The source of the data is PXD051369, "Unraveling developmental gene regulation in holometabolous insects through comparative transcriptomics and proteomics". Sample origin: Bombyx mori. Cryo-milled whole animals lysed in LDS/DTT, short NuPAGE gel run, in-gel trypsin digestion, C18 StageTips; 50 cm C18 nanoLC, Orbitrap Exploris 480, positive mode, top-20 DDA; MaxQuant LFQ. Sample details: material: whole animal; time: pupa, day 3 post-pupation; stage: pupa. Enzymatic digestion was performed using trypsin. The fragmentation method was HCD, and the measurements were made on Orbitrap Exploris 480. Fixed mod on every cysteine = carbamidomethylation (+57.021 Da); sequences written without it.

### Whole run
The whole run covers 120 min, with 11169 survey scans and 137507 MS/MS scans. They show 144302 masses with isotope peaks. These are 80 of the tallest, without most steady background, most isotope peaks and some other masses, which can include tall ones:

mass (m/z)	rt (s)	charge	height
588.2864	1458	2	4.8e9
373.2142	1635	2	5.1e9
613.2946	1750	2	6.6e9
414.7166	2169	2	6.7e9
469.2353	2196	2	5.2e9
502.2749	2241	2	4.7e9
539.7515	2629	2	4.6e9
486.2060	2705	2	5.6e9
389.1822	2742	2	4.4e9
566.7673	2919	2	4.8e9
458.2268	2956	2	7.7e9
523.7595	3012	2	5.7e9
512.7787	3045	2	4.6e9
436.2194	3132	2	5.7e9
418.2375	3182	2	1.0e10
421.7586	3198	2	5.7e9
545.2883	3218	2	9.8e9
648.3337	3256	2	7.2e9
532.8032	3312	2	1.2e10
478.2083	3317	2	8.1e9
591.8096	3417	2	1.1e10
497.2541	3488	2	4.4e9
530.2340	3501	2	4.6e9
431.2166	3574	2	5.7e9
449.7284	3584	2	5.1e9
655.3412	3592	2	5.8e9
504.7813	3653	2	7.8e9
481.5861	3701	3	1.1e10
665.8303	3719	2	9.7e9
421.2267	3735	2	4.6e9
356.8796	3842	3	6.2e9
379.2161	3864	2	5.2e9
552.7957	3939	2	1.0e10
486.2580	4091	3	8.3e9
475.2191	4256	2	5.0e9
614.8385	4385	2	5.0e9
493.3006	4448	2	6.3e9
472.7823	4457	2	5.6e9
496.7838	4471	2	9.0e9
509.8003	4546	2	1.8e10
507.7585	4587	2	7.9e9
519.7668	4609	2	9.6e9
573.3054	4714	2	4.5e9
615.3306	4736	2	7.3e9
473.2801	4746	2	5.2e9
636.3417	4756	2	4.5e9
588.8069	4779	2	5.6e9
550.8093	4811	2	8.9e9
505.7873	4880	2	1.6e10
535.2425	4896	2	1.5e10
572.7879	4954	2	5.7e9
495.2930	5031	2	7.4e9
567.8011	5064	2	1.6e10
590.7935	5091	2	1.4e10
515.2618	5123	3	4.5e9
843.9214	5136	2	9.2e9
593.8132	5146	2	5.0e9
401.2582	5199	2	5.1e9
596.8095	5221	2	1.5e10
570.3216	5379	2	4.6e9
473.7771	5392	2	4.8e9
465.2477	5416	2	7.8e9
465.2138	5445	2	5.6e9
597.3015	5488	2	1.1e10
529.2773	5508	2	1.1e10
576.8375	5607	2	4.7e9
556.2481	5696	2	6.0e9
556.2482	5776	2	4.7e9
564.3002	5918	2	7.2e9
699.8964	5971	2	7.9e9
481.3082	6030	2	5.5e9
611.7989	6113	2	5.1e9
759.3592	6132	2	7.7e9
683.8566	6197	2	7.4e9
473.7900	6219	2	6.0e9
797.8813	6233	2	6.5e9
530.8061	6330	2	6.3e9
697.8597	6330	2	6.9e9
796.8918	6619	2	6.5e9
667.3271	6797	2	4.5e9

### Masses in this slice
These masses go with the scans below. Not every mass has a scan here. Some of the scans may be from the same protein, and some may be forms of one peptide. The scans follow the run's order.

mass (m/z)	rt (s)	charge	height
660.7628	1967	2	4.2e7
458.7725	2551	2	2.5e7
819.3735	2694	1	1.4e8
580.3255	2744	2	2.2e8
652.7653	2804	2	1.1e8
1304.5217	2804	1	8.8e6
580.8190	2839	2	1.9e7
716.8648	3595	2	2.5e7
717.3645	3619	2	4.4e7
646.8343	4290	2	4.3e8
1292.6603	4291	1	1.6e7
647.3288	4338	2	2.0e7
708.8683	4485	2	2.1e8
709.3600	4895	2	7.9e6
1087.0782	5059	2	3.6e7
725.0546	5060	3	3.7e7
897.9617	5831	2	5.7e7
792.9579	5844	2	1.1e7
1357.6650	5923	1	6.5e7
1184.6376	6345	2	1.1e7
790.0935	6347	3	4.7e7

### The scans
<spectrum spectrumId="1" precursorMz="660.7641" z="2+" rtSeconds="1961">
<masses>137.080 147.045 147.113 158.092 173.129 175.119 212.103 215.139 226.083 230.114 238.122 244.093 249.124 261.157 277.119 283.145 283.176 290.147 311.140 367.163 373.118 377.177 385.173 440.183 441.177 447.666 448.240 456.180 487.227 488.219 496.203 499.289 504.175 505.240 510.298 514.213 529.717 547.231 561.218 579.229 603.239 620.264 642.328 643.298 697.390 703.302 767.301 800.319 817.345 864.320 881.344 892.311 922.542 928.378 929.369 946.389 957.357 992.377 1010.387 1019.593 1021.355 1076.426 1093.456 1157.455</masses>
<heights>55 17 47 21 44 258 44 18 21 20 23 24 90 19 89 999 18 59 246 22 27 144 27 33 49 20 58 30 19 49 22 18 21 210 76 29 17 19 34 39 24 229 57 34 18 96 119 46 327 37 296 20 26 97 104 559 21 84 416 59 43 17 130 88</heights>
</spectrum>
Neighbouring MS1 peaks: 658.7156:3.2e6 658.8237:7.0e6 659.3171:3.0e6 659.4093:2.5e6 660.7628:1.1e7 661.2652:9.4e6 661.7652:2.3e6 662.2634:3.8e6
Matches:
#1 YFENM[+15.9949]DQSDR (0.99)
Protein: Apolipoprotein D (692624, A0A8R2GCQ3)
Fragment matches:
y1-17 158.092
y1 175.119
int EN-18 226.083
int EN 244.093
int FE-28 249.124
int FE 277.119
a2 283.145
y2 290.147
b2 311.140
y3 377.177
b3 440.183
y7^2 441.177
y4-18 487.227
y4 505.240
y9-64^2 547.231
y9^2 579.229
y5-17 603.239
y5 620.264
y6-64 703.302
y6 767.301
y7-64 817.345
y7-17 864.320
y7 881.344
y8-64 946.389
y8-18 992.377
y8 1010.387
y9-64 1093.456
y9 1157.455

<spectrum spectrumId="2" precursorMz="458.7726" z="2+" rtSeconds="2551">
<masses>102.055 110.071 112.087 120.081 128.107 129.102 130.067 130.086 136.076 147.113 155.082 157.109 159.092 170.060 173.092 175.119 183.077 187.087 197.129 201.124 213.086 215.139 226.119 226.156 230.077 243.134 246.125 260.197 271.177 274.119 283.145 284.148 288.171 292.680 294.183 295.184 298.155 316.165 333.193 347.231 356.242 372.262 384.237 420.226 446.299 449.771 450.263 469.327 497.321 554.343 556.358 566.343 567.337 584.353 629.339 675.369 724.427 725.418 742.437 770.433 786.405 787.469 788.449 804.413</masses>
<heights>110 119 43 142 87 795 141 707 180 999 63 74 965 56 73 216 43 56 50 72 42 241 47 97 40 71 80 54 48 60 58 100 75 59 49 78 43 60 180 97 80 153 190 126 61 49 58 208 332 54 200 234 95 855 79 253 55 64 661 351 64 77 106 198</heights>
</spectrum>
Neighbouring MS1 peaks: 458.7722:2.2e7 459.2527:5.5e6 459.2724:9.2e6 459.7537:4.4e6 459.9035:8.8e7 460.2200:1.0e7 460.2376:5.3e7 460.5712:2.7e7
Matches:
#1 RQVISWK (0.98)
Protein: Apolipoprotein D (692624, A0A8R2GCQ3)
Fragment matches:
Imm-R-17 112.087
y1-18 129.102
y1-17 130.086
y1 147.113
Imm-W 159.092
int IS 201.124
int SW-28 246.125
int SW 274.119
b5^2 292.680
y2-17 316.165
y2 333.193
a3 356.242
b3 384.237
y3 420.226
parent-18^2 449.771
parent-17^2 450.263
a4 469.327
b4 497.321
a5 556.358
b5-18 566.343
b5 584.353
a6 742.437
b6 770.433

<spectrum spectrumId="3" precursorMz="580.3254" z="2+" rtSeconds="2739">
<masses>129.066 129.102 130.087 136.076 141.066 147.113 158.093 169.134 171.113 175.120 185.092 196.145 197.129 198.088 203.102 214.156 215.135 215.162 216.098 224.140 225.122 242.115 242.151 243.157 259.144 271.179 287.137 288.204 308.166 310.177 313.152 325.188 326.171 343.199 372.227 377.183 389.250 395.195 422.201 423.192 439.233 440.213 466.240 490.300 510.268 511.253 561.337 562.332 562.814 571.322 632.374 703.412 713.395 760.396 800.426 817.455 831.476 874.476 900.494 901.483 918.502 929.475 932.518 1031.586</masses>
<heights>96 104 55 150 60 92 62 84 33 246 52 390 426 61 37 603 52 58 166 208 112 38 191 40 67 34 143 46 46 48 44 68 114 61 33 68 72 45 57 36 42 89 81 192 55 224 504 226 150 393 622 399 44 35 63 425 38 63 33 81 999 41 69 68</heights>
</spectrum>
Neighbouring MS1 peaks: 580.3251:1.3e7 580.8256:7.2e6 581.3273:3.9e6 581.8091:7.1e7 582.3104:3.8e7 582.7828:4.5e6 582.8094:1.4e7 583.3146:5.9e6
Matches:
#1 QLTNAAATTIR (0.99)
Protein: Apolipoprotein D (692624, A0A8R2GCQ3)
Fragment matches:
y1-17 158.093
y1 175.120
int TT-18 185.092
int TN-18 198.088
int TT 203.102
a2 214.156
int TN 216.098
b2-18 224.140
b2-17 225.122
b2 242.151
y2-17 271.179
int TNA 287.137
y2 288.204
b3-18 325.188
b3-17 326.171
b3 343.199
y3-17 372.227
y3 389.250
b4-18 439.233
b4-17 440.213
y4 490.300
b5-18 510.268
b5-17 511.253
y5 561.337
parent-18^2 571.322
y6 632.374
y7 703.412
y8-17 800.426
y8 817.455
y9-18 900.494
y9-17 901.483
y9 918.502
y10 1031.586

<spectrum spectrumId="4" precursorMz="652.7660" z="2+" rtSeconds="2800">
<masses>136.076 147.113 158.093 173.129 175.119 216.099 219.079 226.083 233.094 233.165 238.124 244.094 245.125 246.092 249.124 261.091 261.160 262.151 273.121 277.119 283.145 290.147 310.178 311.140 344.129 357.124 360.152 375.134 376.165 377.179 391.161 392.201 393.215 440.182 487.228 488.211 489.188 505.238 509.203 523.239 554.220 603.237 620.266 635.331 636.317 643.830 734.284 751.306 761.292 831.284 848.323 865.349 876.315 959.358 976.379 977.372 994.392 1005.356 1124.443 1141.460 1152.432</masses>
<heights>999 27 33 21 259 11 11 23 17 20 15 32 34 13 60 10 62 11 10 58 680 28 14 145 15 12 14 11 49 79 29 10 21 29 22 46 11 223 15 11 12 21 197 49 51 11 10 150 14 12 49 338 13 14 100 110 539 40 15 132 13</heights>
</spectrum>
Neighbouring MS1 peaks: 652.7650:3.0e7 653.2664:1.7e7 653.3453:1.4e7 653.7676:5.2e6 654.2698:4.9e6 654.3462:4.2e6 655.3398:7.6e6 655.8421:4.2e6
Compared with scan 1, this peptide measures about 16.00 Da lighter. The peaks in common include scan 1's b2, b3, y1, y2, y3, y4 and y5. Shifted by that mass: scan 1's y6 to 751.306, y7 to 865.349, y8 to 994.392, y9 to 1141.460.
Matches:
#1 YFENMDQSDR (0.99)
Protein: Apolipoprotein D (692624, A0A8R2GCQ3)
Fragment matches:
Imm-Y 136.076
y1-17 158.093
y1 175.119
int QS 216.099
int EN-18 226.083
int EN 244.094
int NM 246.092
int FE-28 249.124
y2-17 273.121
int FE 277.119
a2 283.145
y2 290.147
b2 311.140
int ENM-18 357.124
y3-17 360.152
int ENM 375.134
y3 377.179
int FEN 391.161
b3 440.182
y4-18 487.228
y4-17 488.211
y8-17^2 489.188
y4 505.238
b4 554.220
y5-17 603.237
y5 620.266
y6-17 734.284
y6 751.306
y7-17 848.323
y7 865.349
y8-18 976.379
y8-17 977.372
y8 994.392
y9-17 1124.443
y9 1141.460

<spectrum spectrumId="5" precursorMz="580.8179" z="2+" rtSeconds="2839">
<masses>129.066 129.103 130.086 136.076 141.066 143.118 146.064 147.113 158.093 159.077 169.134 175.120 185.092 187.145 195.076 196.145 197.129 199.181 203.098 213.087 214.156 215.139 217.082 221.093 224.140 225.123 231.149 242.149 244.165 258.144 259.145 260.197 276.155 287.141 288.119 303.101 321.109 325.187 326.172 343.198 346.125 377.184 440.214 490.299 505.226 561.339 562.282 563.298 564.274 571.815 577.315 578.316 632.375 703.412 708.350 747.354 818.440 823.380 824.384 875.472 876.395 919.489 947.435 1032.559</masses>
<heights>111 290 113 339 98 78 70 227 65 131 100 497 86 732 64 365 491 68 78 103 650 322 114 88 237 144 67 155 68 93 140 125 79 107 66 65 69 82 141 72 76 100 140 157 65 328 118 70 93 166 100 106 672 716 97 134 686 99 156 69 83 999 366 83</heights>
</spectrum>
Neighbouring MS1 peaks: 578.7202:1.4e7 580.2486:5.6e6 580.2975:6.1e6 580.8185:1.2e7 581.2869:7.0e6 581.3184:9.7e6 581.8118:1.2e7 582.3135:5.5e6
Against scan 3, this peptide measures about 0.99 Da heavier. Recurring here: scan 3's b2, b3, y1, y4, y5, y6 and y7. Shifted by that mass: that scan's y8 to 818.440, y9 to 919.489.
Matches:
#1 QLTN[+0.9840]AAATTIR (0.99)
Protein: Apolipoprotein D (692624, A0A8R2GCQ3)
Fragment matches:
y1-17 158.093
y1 175.120
int LT-28 187.145
int LT-18 197.129
a2 214.156
int LT 215.139
int TN[+0.9840] 217.082
b2-18 224.140
b2-17 225.123
b2 242.149
int TN[+0.9840]A 288.119
b3-18 325.187
b3-17 326.172
b3 343.198
b4-18 440.214
y4 490.299
y5 561.339
parent-18^2 571.815
y6 632.375
y7 703.412
y8 818.440
y9 919.489

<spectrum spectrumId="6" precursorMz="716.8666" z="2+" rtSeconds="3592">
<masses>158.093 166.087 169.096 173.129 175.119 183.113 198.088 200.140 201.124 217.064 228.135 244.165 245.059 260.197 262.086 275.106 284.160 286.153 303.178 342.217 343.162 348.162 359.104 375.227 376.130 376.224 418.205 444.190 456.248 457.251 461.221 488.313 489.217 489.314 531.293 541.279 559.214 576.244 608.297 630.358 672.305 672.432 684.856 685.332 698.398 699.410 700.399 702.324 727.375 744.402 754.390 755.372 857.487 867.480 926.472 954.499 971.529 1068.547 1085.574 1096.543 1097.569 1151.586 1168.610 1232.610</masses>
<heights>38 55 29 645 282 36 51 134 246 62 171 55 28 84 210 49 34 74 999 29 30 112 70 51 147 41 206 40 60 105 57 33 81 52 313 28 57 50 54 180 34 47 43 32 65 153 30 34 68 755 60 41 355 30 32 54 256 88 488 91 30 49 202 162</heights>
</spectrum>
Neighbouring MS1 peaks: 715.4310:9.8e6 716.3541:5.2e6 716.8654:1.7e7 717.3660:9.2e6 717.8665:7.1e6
Matches:
#1 TVM[+15.9949]NNINVLDQR (0.99)
Protein: Apolipoprotein D (692624, A0A8R2GCQ3)
Fragment matches:
y1-17 158.093
a2 173.129
y1 175.119
b2-18 183.113
int NI-28 200.140
b2 201.124
int NI 228.135
int M[+15.9949]N 262.086
b3-64 284.160
y2-17 286.153
y2 303.178
b3 348.162
int M[+15.9949]NN 376.130
y3 418.205
b4-18 444.190
int VLDQ 456.248
int M[+15.9949]NNI 489.217
y4 531.293
b5-17 559.214
b5 576.244
y10-17^2 608.297
y5 630.358
b6-17 672.305
y6-17 727.375
y6 744.402
y7 857.487
y8-17 954.499
y8 971.529
y9-17 1068.547
y9 1085.574
y10-64 1168.610
y10 1232.610

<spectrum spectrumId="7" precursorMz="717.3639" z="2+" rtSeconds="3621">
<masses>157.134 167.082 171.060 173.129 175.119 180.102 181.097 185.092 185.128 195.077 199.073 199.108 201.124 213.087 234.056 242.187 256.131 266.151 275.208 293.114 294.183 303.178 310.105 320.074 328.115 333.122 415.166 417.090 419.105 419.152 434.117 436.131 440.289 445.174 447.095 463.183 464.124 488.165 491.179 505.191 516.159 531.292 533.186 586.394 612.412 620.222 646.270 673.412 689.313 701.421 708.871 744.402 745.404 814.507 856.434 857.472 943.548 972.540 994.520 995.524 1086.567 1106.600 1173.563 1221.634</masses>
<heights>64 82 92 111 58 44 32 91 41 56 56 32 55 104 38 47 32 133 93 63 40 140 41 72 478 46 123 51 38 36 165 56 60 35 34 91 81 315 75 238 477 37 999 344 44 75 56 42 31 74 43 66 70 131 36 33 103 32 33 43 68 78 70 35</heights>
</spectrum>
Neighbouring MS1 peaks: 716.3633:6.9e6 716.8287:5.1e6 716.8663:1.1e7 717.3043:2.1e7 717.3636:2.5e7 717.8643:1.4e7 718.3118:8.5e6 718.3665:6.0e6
Compared with scan 6, the neutral mass is about 0.99 Da heavier. The peaks in common include that scan's b2, y1, y2, y4, y6 and y7. Shifted by that mass: that scan's y9 to 1086.567.
Matches:
#1 TVM[+15.9949]N[+0.9840]NINVLDQR (0.50)
#2 TVM[+15.9949]NN[+0.9840]INVLDQR (0.05)
#3 TVM[+15.9949]NNINVLDQR via the M+1 peak (0.05)
The 1 Da shift has two readings: isotope or deamidation.
Protein: Apolipoprotein D (692624, A0A8R2GCQ3), if the peptide is right
Fragment matches for the leading candidate:
a2 173.129
y1 175.119
b2 201.124
y2 303.178
b4-18 445.174
b4 463.183
y4 531.292
y6 744.402
y7 857.472
y9 1086.567

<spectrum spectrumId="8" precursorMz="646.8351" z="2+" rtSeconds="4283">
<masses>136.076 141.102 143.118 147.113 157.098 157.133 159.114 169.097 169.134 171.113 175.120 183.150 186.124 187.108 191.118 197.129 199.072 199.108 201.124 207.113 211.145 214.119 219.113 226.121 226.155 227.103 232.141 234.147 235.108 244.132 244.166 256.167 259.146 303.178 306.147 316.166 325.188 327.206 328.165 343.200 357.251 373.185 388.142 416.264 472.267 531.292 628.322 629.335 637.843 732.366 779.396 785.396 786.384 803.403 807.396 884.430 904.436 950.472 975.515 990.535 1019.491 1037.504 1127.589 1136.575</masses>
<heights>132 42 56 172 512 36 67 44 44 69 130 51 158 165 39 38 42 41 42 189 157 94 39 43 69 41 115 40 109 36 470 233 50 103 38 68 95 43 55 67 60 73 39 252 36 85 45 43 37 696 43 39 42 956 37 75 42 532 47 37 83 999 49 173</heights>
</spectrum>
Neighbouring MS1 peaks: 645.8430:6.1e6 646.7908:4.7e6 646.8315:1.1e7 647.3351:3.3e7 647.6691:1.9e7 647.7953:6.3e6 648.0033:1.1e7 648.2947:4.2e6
Matches:
#1 GVVSFASNDLAGR (0.99)
Protein: Apolipoprotein D (692624, A0A8R2GCQ3)
Fragment matches:
b2 157.098
int VS-28 159.114
int VS-18 169.097
y1 175.120
int VS 187.108
int FA-28 191.118
int SF-28 207.113
int FA 219.113
y2 232.141
int SF 235.108
b3 256.167
y3 303.178
int SFA 306.147
b4-18 325.188
b4 343.200
y4 416.264
y5 531.292
y7 732.366
y8-18 785.396
y8-17 786.384
y8 803.403
y9 950.472
y10-18 1019.491
y10 1037.504
y11 1136.575

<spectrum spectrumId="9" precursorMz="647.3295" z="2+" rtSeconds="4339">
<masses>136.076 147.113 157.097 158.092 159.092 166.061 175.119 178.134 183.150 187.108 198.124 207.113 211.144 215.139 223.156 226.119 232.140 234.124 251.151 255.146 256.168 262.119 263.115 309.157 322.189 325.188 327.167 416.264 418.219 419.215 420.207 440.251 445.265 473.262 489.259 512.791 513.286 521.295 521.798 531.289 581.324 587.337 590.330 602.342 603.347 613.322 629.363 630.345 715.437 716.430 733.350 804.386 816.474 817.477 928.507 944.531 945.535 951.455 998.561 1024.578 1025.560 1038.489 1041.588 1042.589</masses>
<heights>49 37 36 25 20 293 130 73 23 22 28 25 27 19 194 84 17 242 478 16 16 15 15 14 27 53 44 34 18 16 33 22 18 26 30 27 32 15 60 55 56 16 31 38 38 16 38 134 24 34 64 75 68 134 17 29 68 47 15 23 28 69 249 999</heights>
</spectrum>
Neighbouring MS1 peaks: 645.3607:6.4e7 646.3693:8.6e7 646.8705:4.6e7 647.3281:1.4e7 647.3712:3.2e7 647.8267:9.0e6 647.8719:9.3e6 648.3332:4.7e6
Compared with scan 8, the neutral mass is about 0.99 Da heavier. Recurring here: scan 8's b2, b3, y1, y2, y4 and y5. Shifted by that mass: scan 8's y7 to 733.350, y8 to 804.386, y9 to 951.455, y10 to 1038.489.
Matches:
#1 GVVSFASN[+0.9840]DLAGR (0.90)
Protein: Apolipoprotein D (692624, A0A8R2GCQ3)
Fragment matches:
b2 157.097
y1-17 158.092
y1 175.119
y2 232.140
b3 256.168
b4-18 325.188
y4 416.264
y5 531.289
y7 733.350
y8 804.386
y9 951.455
y10 1038.489

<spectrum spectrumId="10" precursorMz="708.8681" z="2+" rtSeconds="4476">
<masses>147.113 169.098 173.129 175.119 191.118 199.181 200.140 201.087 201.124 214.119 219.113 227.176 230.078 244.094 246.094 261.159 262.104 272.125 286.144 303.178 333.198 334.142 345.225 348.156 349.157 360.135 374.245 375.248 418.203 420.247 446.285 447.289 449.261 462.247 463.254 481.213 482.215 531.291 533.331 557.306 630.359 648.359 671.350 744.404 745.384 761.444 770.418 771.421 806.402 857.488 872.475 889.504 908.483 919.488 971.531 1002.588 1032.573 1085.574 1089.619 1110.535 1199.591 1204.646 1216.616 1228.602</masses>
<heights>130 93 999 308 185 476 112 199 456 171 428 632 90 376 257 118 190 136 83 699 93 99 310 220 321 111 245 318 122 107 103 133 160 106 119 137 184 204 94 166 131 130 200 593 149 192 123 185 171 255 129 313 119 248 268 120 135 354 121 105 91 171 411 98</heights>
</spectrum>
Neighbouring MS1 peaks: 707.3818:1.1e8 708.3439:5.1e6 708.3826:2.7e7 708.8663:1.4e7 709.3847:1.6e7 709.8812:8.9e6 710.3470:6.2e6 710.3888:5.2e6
Against scan 6, this peptide measures about 16.00 Da lighter. Recurring here: scan 6's y2, y3, y4, y5, y6, y7, y8 and y9. Moved by the same mass: scan 6's y10 to 1216.616.
Matches:
#1 TVMNNINVLDQR (0.99)
Protein: Apolipoprotein D (692624, A0A8R2GCQ3)
Fragment matches:
a2 173.129
y1 175.119
b2 201.124
y2 303.178
int MNN 360.135
y3 418.203
y4 531.291
y5 630.359
y6 744.404
y7 857.488
y8 971.531
y9 1085.574
y10-17 1199.591
y10 1216.616
Probably mixed in: VNDSIQLDIATTK, 2+, precursor 709.38. Ions: y1 147.113, b2 214.119, y4 420.247, y5 533.331, y6 648.359, y7 761.444, y8 889.504, y9 1002.588, y10 1089.619, y11 1204.646

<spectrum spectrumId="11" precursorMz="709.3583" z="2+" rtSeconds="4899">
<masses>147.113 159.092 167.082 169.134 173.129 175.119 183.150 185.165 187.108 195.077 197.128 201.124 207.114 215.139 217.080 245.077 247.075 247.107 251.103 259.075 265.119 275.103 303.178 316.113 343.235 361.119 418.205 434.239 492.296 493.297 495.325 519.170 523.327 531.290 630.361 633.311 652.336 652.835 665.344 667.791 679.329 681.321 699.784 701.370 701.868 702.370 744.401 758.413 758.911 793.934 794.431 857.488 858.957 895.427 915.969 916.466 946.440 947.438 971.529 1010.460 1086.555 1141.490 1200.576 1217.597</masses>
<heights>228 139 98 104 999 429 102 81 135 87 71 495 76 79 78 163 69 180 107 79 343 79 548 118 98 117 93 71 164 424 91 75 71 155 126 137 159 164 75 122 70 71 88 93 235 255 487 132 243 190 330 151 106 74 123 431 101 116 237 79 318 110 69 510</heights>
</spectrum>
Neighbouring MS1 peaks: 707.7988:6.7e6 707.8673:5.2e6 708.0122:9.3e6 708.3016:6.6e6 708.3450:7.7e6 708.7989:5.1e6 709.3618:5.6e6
Compared with scan 10, the neutral mass is about 0.98 Da heavier. Recurring here: scan 10's y1, y2, y3, y4, y5, y6, y7 and y8. Shifted by that mass: scan 10's y9 to 1086.555, y10 to 1217.597.
Matches:
#1 TVMN[+0.9840]NINVLDQR (0.98)
Protein: Apolipoprotein D (692624, A0A8R2GCQ3)
Fragment matches:
a2 173.129
y1 175.119
b2 201.124
y2 303.178
int MN[+0.9840]N 361.119
y3 418.205
y4 531.290
y5 630.361
y6 744.401
y7 857.488
y8 971.529
y9 1086.555
y10-17 1200.576
y10 1217.597

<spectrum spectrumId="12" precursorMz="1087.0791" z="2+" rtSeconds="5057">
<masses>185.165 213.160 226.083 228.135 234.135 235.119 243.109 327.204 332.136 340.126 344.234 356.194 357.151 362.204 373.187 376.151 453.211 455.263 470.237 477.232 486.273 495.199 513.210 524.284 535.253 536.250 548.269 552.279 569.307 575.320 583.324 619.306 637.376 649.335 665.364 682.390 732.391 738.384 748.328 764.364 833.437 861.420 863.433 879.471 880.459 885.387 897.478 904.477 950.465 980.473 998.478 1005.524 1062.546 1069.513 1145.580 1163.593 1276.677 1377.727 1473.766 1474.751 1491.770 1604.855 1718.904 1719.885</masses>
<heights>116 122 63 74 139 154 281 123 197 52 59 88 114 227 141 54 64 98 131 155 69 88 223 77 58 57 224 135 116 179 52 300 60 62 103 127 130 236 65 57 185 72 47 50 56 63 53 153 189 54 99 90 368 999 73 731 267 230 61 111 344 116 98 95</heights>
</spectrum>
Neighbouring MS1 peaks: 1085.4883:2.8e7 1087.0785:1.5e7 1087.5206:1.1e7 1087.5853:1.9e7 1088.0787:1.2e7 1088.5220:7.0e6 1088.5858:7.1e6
Matches:
#1 VLNQNLNTITGTATLAADGSAK (0.99)
Protein: Apolipoprotein D (692624, A0A8R2GCQ3)
Fragment matches:
a2 185.165
b2 213.160
int LN 228.135
int NQ 243.109
b3 327.204
int LNQ 356.194
int NQN 357.151
y4 362.204
b4 455.263
int LNQN 470.237
y5 477.232
y6 548.269
b5-17 552.279
b5 569.307
y7 619.306
b6-17 665.364
b6 682.390
y8 732.391
y9 833.437
b8-18 879.471
b8-17 880.459
b8 897.478
y10 904.477
y11 1005.524
y12 1062.546
y13-18 1145.580
y13 1163.593
y14 1276.677
y15 1377.727
y16-18 1473.766
y16-17 1474.751
y16 1491.770
y17 1604.855
y18 1718.904

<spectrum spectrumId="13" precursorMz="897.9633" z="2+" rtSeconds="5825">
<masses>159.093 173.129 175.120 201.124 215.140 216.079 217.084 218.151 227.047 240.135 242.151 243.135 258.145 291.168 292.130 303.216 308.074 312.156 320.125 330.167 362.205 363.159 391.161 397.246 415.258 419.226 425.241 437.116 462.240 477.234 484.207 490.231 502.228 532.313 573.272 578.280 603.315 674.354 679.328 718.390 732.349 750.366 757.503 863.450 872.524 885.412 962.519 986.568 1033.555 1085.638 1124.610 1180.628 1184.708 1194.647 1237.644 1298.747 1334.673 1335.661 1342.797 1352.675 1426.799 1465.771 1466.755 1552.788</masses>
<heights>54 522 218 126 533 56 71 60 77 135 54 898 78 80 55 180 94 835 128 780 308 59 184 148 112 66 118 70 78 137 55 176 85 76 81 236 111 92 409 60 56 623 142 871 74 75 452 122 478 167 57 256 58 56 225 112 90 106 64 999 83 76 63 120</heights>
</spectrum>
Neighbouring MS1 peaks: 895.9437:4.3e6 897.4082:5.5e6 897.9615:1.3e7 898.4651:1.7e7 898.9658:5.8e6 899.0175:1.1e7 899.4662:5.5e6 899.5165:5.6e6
Matches:
#1 LESIN[+0.9840]GFAVLATTDGSAK (0.99)
Protein: Apolipoprotein D (692624, A0A8R2GCQ3)
Fragment matches:
y2-17 201.124
a2 215.140
int ES 217.084
y2 218.151
b2 243.135
b3-18 312.156
int N[+0.9840]GF 320.125
b3 330.167
y4 362.205
int N[+0.9840]GFA 391.161
b4-18 425.241
y5 477.234
y6 578.280
y7 679.328
y8-18 732.349
y8 750.366
y9 863.450
y10 962.519
y11 1033.555
y12 1180.628
y13 1237.644
y14-18 1334.673
y14 1352.675
y15 1465.771
y16 1552.788

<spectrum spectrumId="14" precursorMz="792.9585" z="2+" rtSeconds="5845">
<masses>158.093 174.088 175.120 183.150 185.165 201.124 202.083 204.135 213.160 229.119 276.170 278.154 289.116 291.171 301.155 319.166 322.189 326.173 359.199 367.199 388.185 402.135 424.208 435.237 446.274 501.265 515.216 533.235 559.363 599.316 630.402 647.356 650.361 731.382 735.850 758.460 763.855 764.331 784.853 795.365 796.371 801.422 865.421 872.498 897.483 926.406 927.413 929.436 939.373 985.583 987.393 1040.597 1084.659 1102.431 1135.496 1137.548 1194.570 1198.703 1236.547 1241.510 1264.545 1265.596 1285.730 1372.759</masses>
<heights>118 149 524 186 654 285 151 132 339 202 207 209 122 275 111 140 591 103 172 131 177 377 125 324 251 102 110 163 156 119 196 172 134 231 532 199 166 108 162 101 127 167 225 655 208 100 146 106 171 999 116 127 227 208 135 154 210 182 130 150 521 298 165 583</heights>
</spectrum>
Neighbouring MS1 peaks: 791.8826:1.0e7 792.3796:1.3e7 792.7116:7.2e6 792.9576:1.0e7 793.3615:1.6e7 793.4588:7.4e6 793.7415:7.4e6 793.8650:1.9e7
Matches:
#1 LVSSNVLNQALGITR (0.99)
Protein: Apolipoprotein D (692624, A0A8R2GCQ3)
Fragment matches:
y1-17 158.093
y1 175.120
a2 185.165
b2 213.160
y2 276.170
int SSN 289.116
int SNV 301.155
int VSSN 388.185
y4 446.274
b5 501.265
y5 559.363
y6 630.402
y7 758.460
y8 872.498
y9 985.583
y10 1084.659
y11 1198.703
y12 1285.730
y13 1372.759

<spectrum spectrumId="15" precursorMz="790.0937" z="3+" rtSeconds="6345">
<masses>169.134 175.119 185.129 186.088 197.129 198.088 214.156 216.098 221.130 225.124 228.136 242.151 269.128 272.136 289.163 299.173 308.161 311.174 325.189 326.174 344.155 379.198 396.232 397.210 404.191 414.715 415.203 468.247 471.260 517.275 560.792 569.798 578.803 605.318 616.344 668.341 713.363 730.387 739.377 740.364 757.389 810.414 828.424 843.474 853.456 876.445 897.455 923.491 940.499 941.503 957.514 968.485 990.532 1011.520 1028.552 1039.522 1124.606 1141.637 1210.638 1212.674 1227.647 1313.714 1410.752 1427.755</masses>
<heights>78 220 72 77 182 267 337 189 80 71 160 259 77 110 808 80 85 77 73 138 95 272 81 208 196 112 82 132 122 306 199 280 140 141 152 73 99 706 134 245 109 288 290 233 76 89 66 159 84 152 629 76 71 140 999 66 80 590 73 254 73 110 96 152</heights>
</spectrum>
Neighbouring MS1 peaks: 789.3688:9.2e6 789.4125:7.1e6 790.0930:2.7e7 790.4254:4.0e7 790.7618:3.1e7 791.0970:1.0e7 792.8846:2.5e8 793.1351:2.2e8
Matches:
#1 QLTAASNAAINTAIANINVIDNR (0.99)
Protein: Apolipoprotein D (692624, A0A8R2GCQ3)
Fragment matches:
y1 175.119
int AI 185.129
int NA 186.088
int NT-18 198.088
a2 214.156
int NT 216.098
b2-17 225.124
int IN 228.136
b2 242.151
y2-17 272.136
y2 289.163
int AIN 299.173
b3-18 325.189
b3-17 326.174
int AASN 344.155
b4-17 397.210
y3 404.191
b5-17 468.247
y4 517.275
y5 616.344
b7-18 668.341
y6-17 713.363
y6 730.387
b8-18 739.377
b8-17 740.364
b8 757.389
b9-18 810.414
b9 828.424
y7 843.474
b10-18 923.491
b10 941.503
y8 957.514
y9-17 1011.520
y9 1028.552
y10-17 1124.606
y10 1141.637
y11 1212.674
b13 1227.647
y12 1313.714
y13 1427.755

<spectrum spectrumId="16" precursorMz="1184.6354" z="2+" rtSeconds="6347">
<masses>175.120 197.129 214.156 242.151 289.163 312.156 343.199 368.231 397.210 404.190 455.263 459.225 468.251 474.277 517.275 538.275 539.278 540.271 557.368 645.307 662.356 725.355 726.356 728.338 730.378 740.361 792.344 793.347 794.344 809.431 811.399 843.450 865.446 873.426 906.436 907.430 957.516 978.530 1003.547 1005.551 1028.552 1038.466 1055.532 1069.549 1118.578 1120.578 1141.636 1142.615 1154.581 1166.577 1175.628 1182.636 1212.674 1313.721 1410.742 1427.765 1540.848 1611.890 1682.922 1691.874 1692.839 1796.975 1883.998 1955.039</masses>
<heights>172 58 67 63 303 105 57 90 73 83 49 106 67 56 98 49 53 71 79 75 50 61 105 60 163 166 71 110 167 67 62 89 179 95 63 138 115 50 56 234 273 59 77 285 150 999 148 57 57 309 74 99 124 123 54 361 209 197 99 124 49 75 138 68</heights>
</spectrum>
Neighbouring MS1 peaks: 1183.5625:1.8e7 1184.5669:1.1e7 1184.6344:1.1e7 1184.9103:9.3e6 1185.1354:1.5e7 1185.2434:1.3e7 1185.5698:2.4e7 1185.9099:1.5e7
The same neutral mass as scan 15, in a different charge state and at about the same time. Shared peaks include scan 15's y3, y4, y8, y9, y10, y11, y12 and y13.
Matches:
#1 QLTAASNAAINTAIANINVIDNR (0.99)
Protein: Apolipoprotein D (692624, A0A8R2GCQ3)
Fragment matches:
y1 175.120
a2 214.156
b2 242.151
y2 289.163
b3 343.199
b4-17 397.210
y3 404.190
b5-17 468.251
y4 517.275
b8-17 740.361
b9-17 811.399
y8 957.516
y9 1028.552
y10 1141.636
parent-18^2 1175.628
y11 1212.674
y12 1313.721
y13-17 1410.742
y13 1427.765
y14 1540.848
y15 1611.890
y16 1682.922
y17 1796.975
y18 1883.998
y19 1955.039

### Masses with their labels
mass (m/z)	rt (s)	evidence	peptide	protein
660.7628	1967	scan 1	YFENM[+15.9949]DQSDR	Apolipoprotein D (A0A8R2GCQ3)
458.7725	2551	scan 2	RQVISWK	Apolipoprotein D (A0A8R2GCQ3)
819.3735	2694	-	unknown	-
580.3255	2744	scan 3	QLTNAAATTIR	Apolipoprotein D (A0A8R2GCQ3)
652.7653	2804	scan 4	YFENMDQSDR	Apolipoprotein D (A0A8R2GCQ3)
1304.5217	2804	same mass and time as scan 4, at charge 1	YFENMDQSDR	Apolipoprotein D (A0A8R2GCQ3)
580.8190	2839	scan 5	QLTN[+0.9840]AAATTIR	Apolipoprotein D (A0A8R2GCQ3)
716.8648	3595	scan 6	TVM[+15.9949]NNINVLDQR	Apolipoprotein D (A0A8R2GCQ3)
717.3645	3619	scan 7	TVM[+15.9949]N[+0.9840]NINVLDQR (uncertain)	Apolipoprotein D (A0A8R2GCQ3), if the peptide is right
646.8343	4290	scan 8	GVVSFASNDLAGR	Apolipoprotein D (A0A8R2GCQ3)
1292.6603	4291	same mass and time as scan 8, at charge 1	GVVSFASNDLAGR	Apolipoprotein D (A0A8R2GCQ3)
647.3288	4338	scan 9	GVVSFASN[+0.9840]DLAGR	Apolipoprotein D (A0A8R2GCQ3)
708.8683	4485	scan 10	TVMNNINVLDQR	Apolipoprotein D (A0A8R2GCQ3)
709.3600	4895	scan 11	TVMN[+0.9840]NINVLDQR	Apolipoprotein D (A0A8R2GCQ3)
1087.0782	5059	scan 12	VLNQNLNTITGTATLAADGSAK	Apolipoprotein D (A0A8R2GCQ3)
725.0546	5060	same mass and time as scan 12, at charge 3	VLNQNLNTITGTATLAADGSAK	Apolipoprotein D (A0A8R2GCQ3)
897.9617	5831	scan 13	LESIN[+0.9840]GFAVLATTDGSAK	Apolipoprotein D (A0A8R2GCQ3)
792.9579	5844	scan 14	LVSSNVLNQALGITR	Apolipoprotein D (A0A8R2GCQ3)
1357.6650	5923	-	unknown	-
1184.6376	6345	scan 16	QLTAASNAAINTAIANINVIDNR	Apolipoprotein D (A0A8R2GCQ3)
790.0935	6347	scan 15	QLTAASNAAINTAIANINVIDNR	Apolipoprotein D (A0A8R2GCQ3)

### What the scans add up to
- Scans 1, 2, 3, 4, 5, 6, 8, 9, 10, 11, 12, 13, 14, 15 and 16: 9 peptides of Apolipoprotein D (692624, A0A8R2GCQ3). These scans cover residues 2055-2072, 2114-2120, 2126-2148, 2227-2254, 2306-2338 and 2412-2433 of its 3433 residues. Scan 7 may belong here too.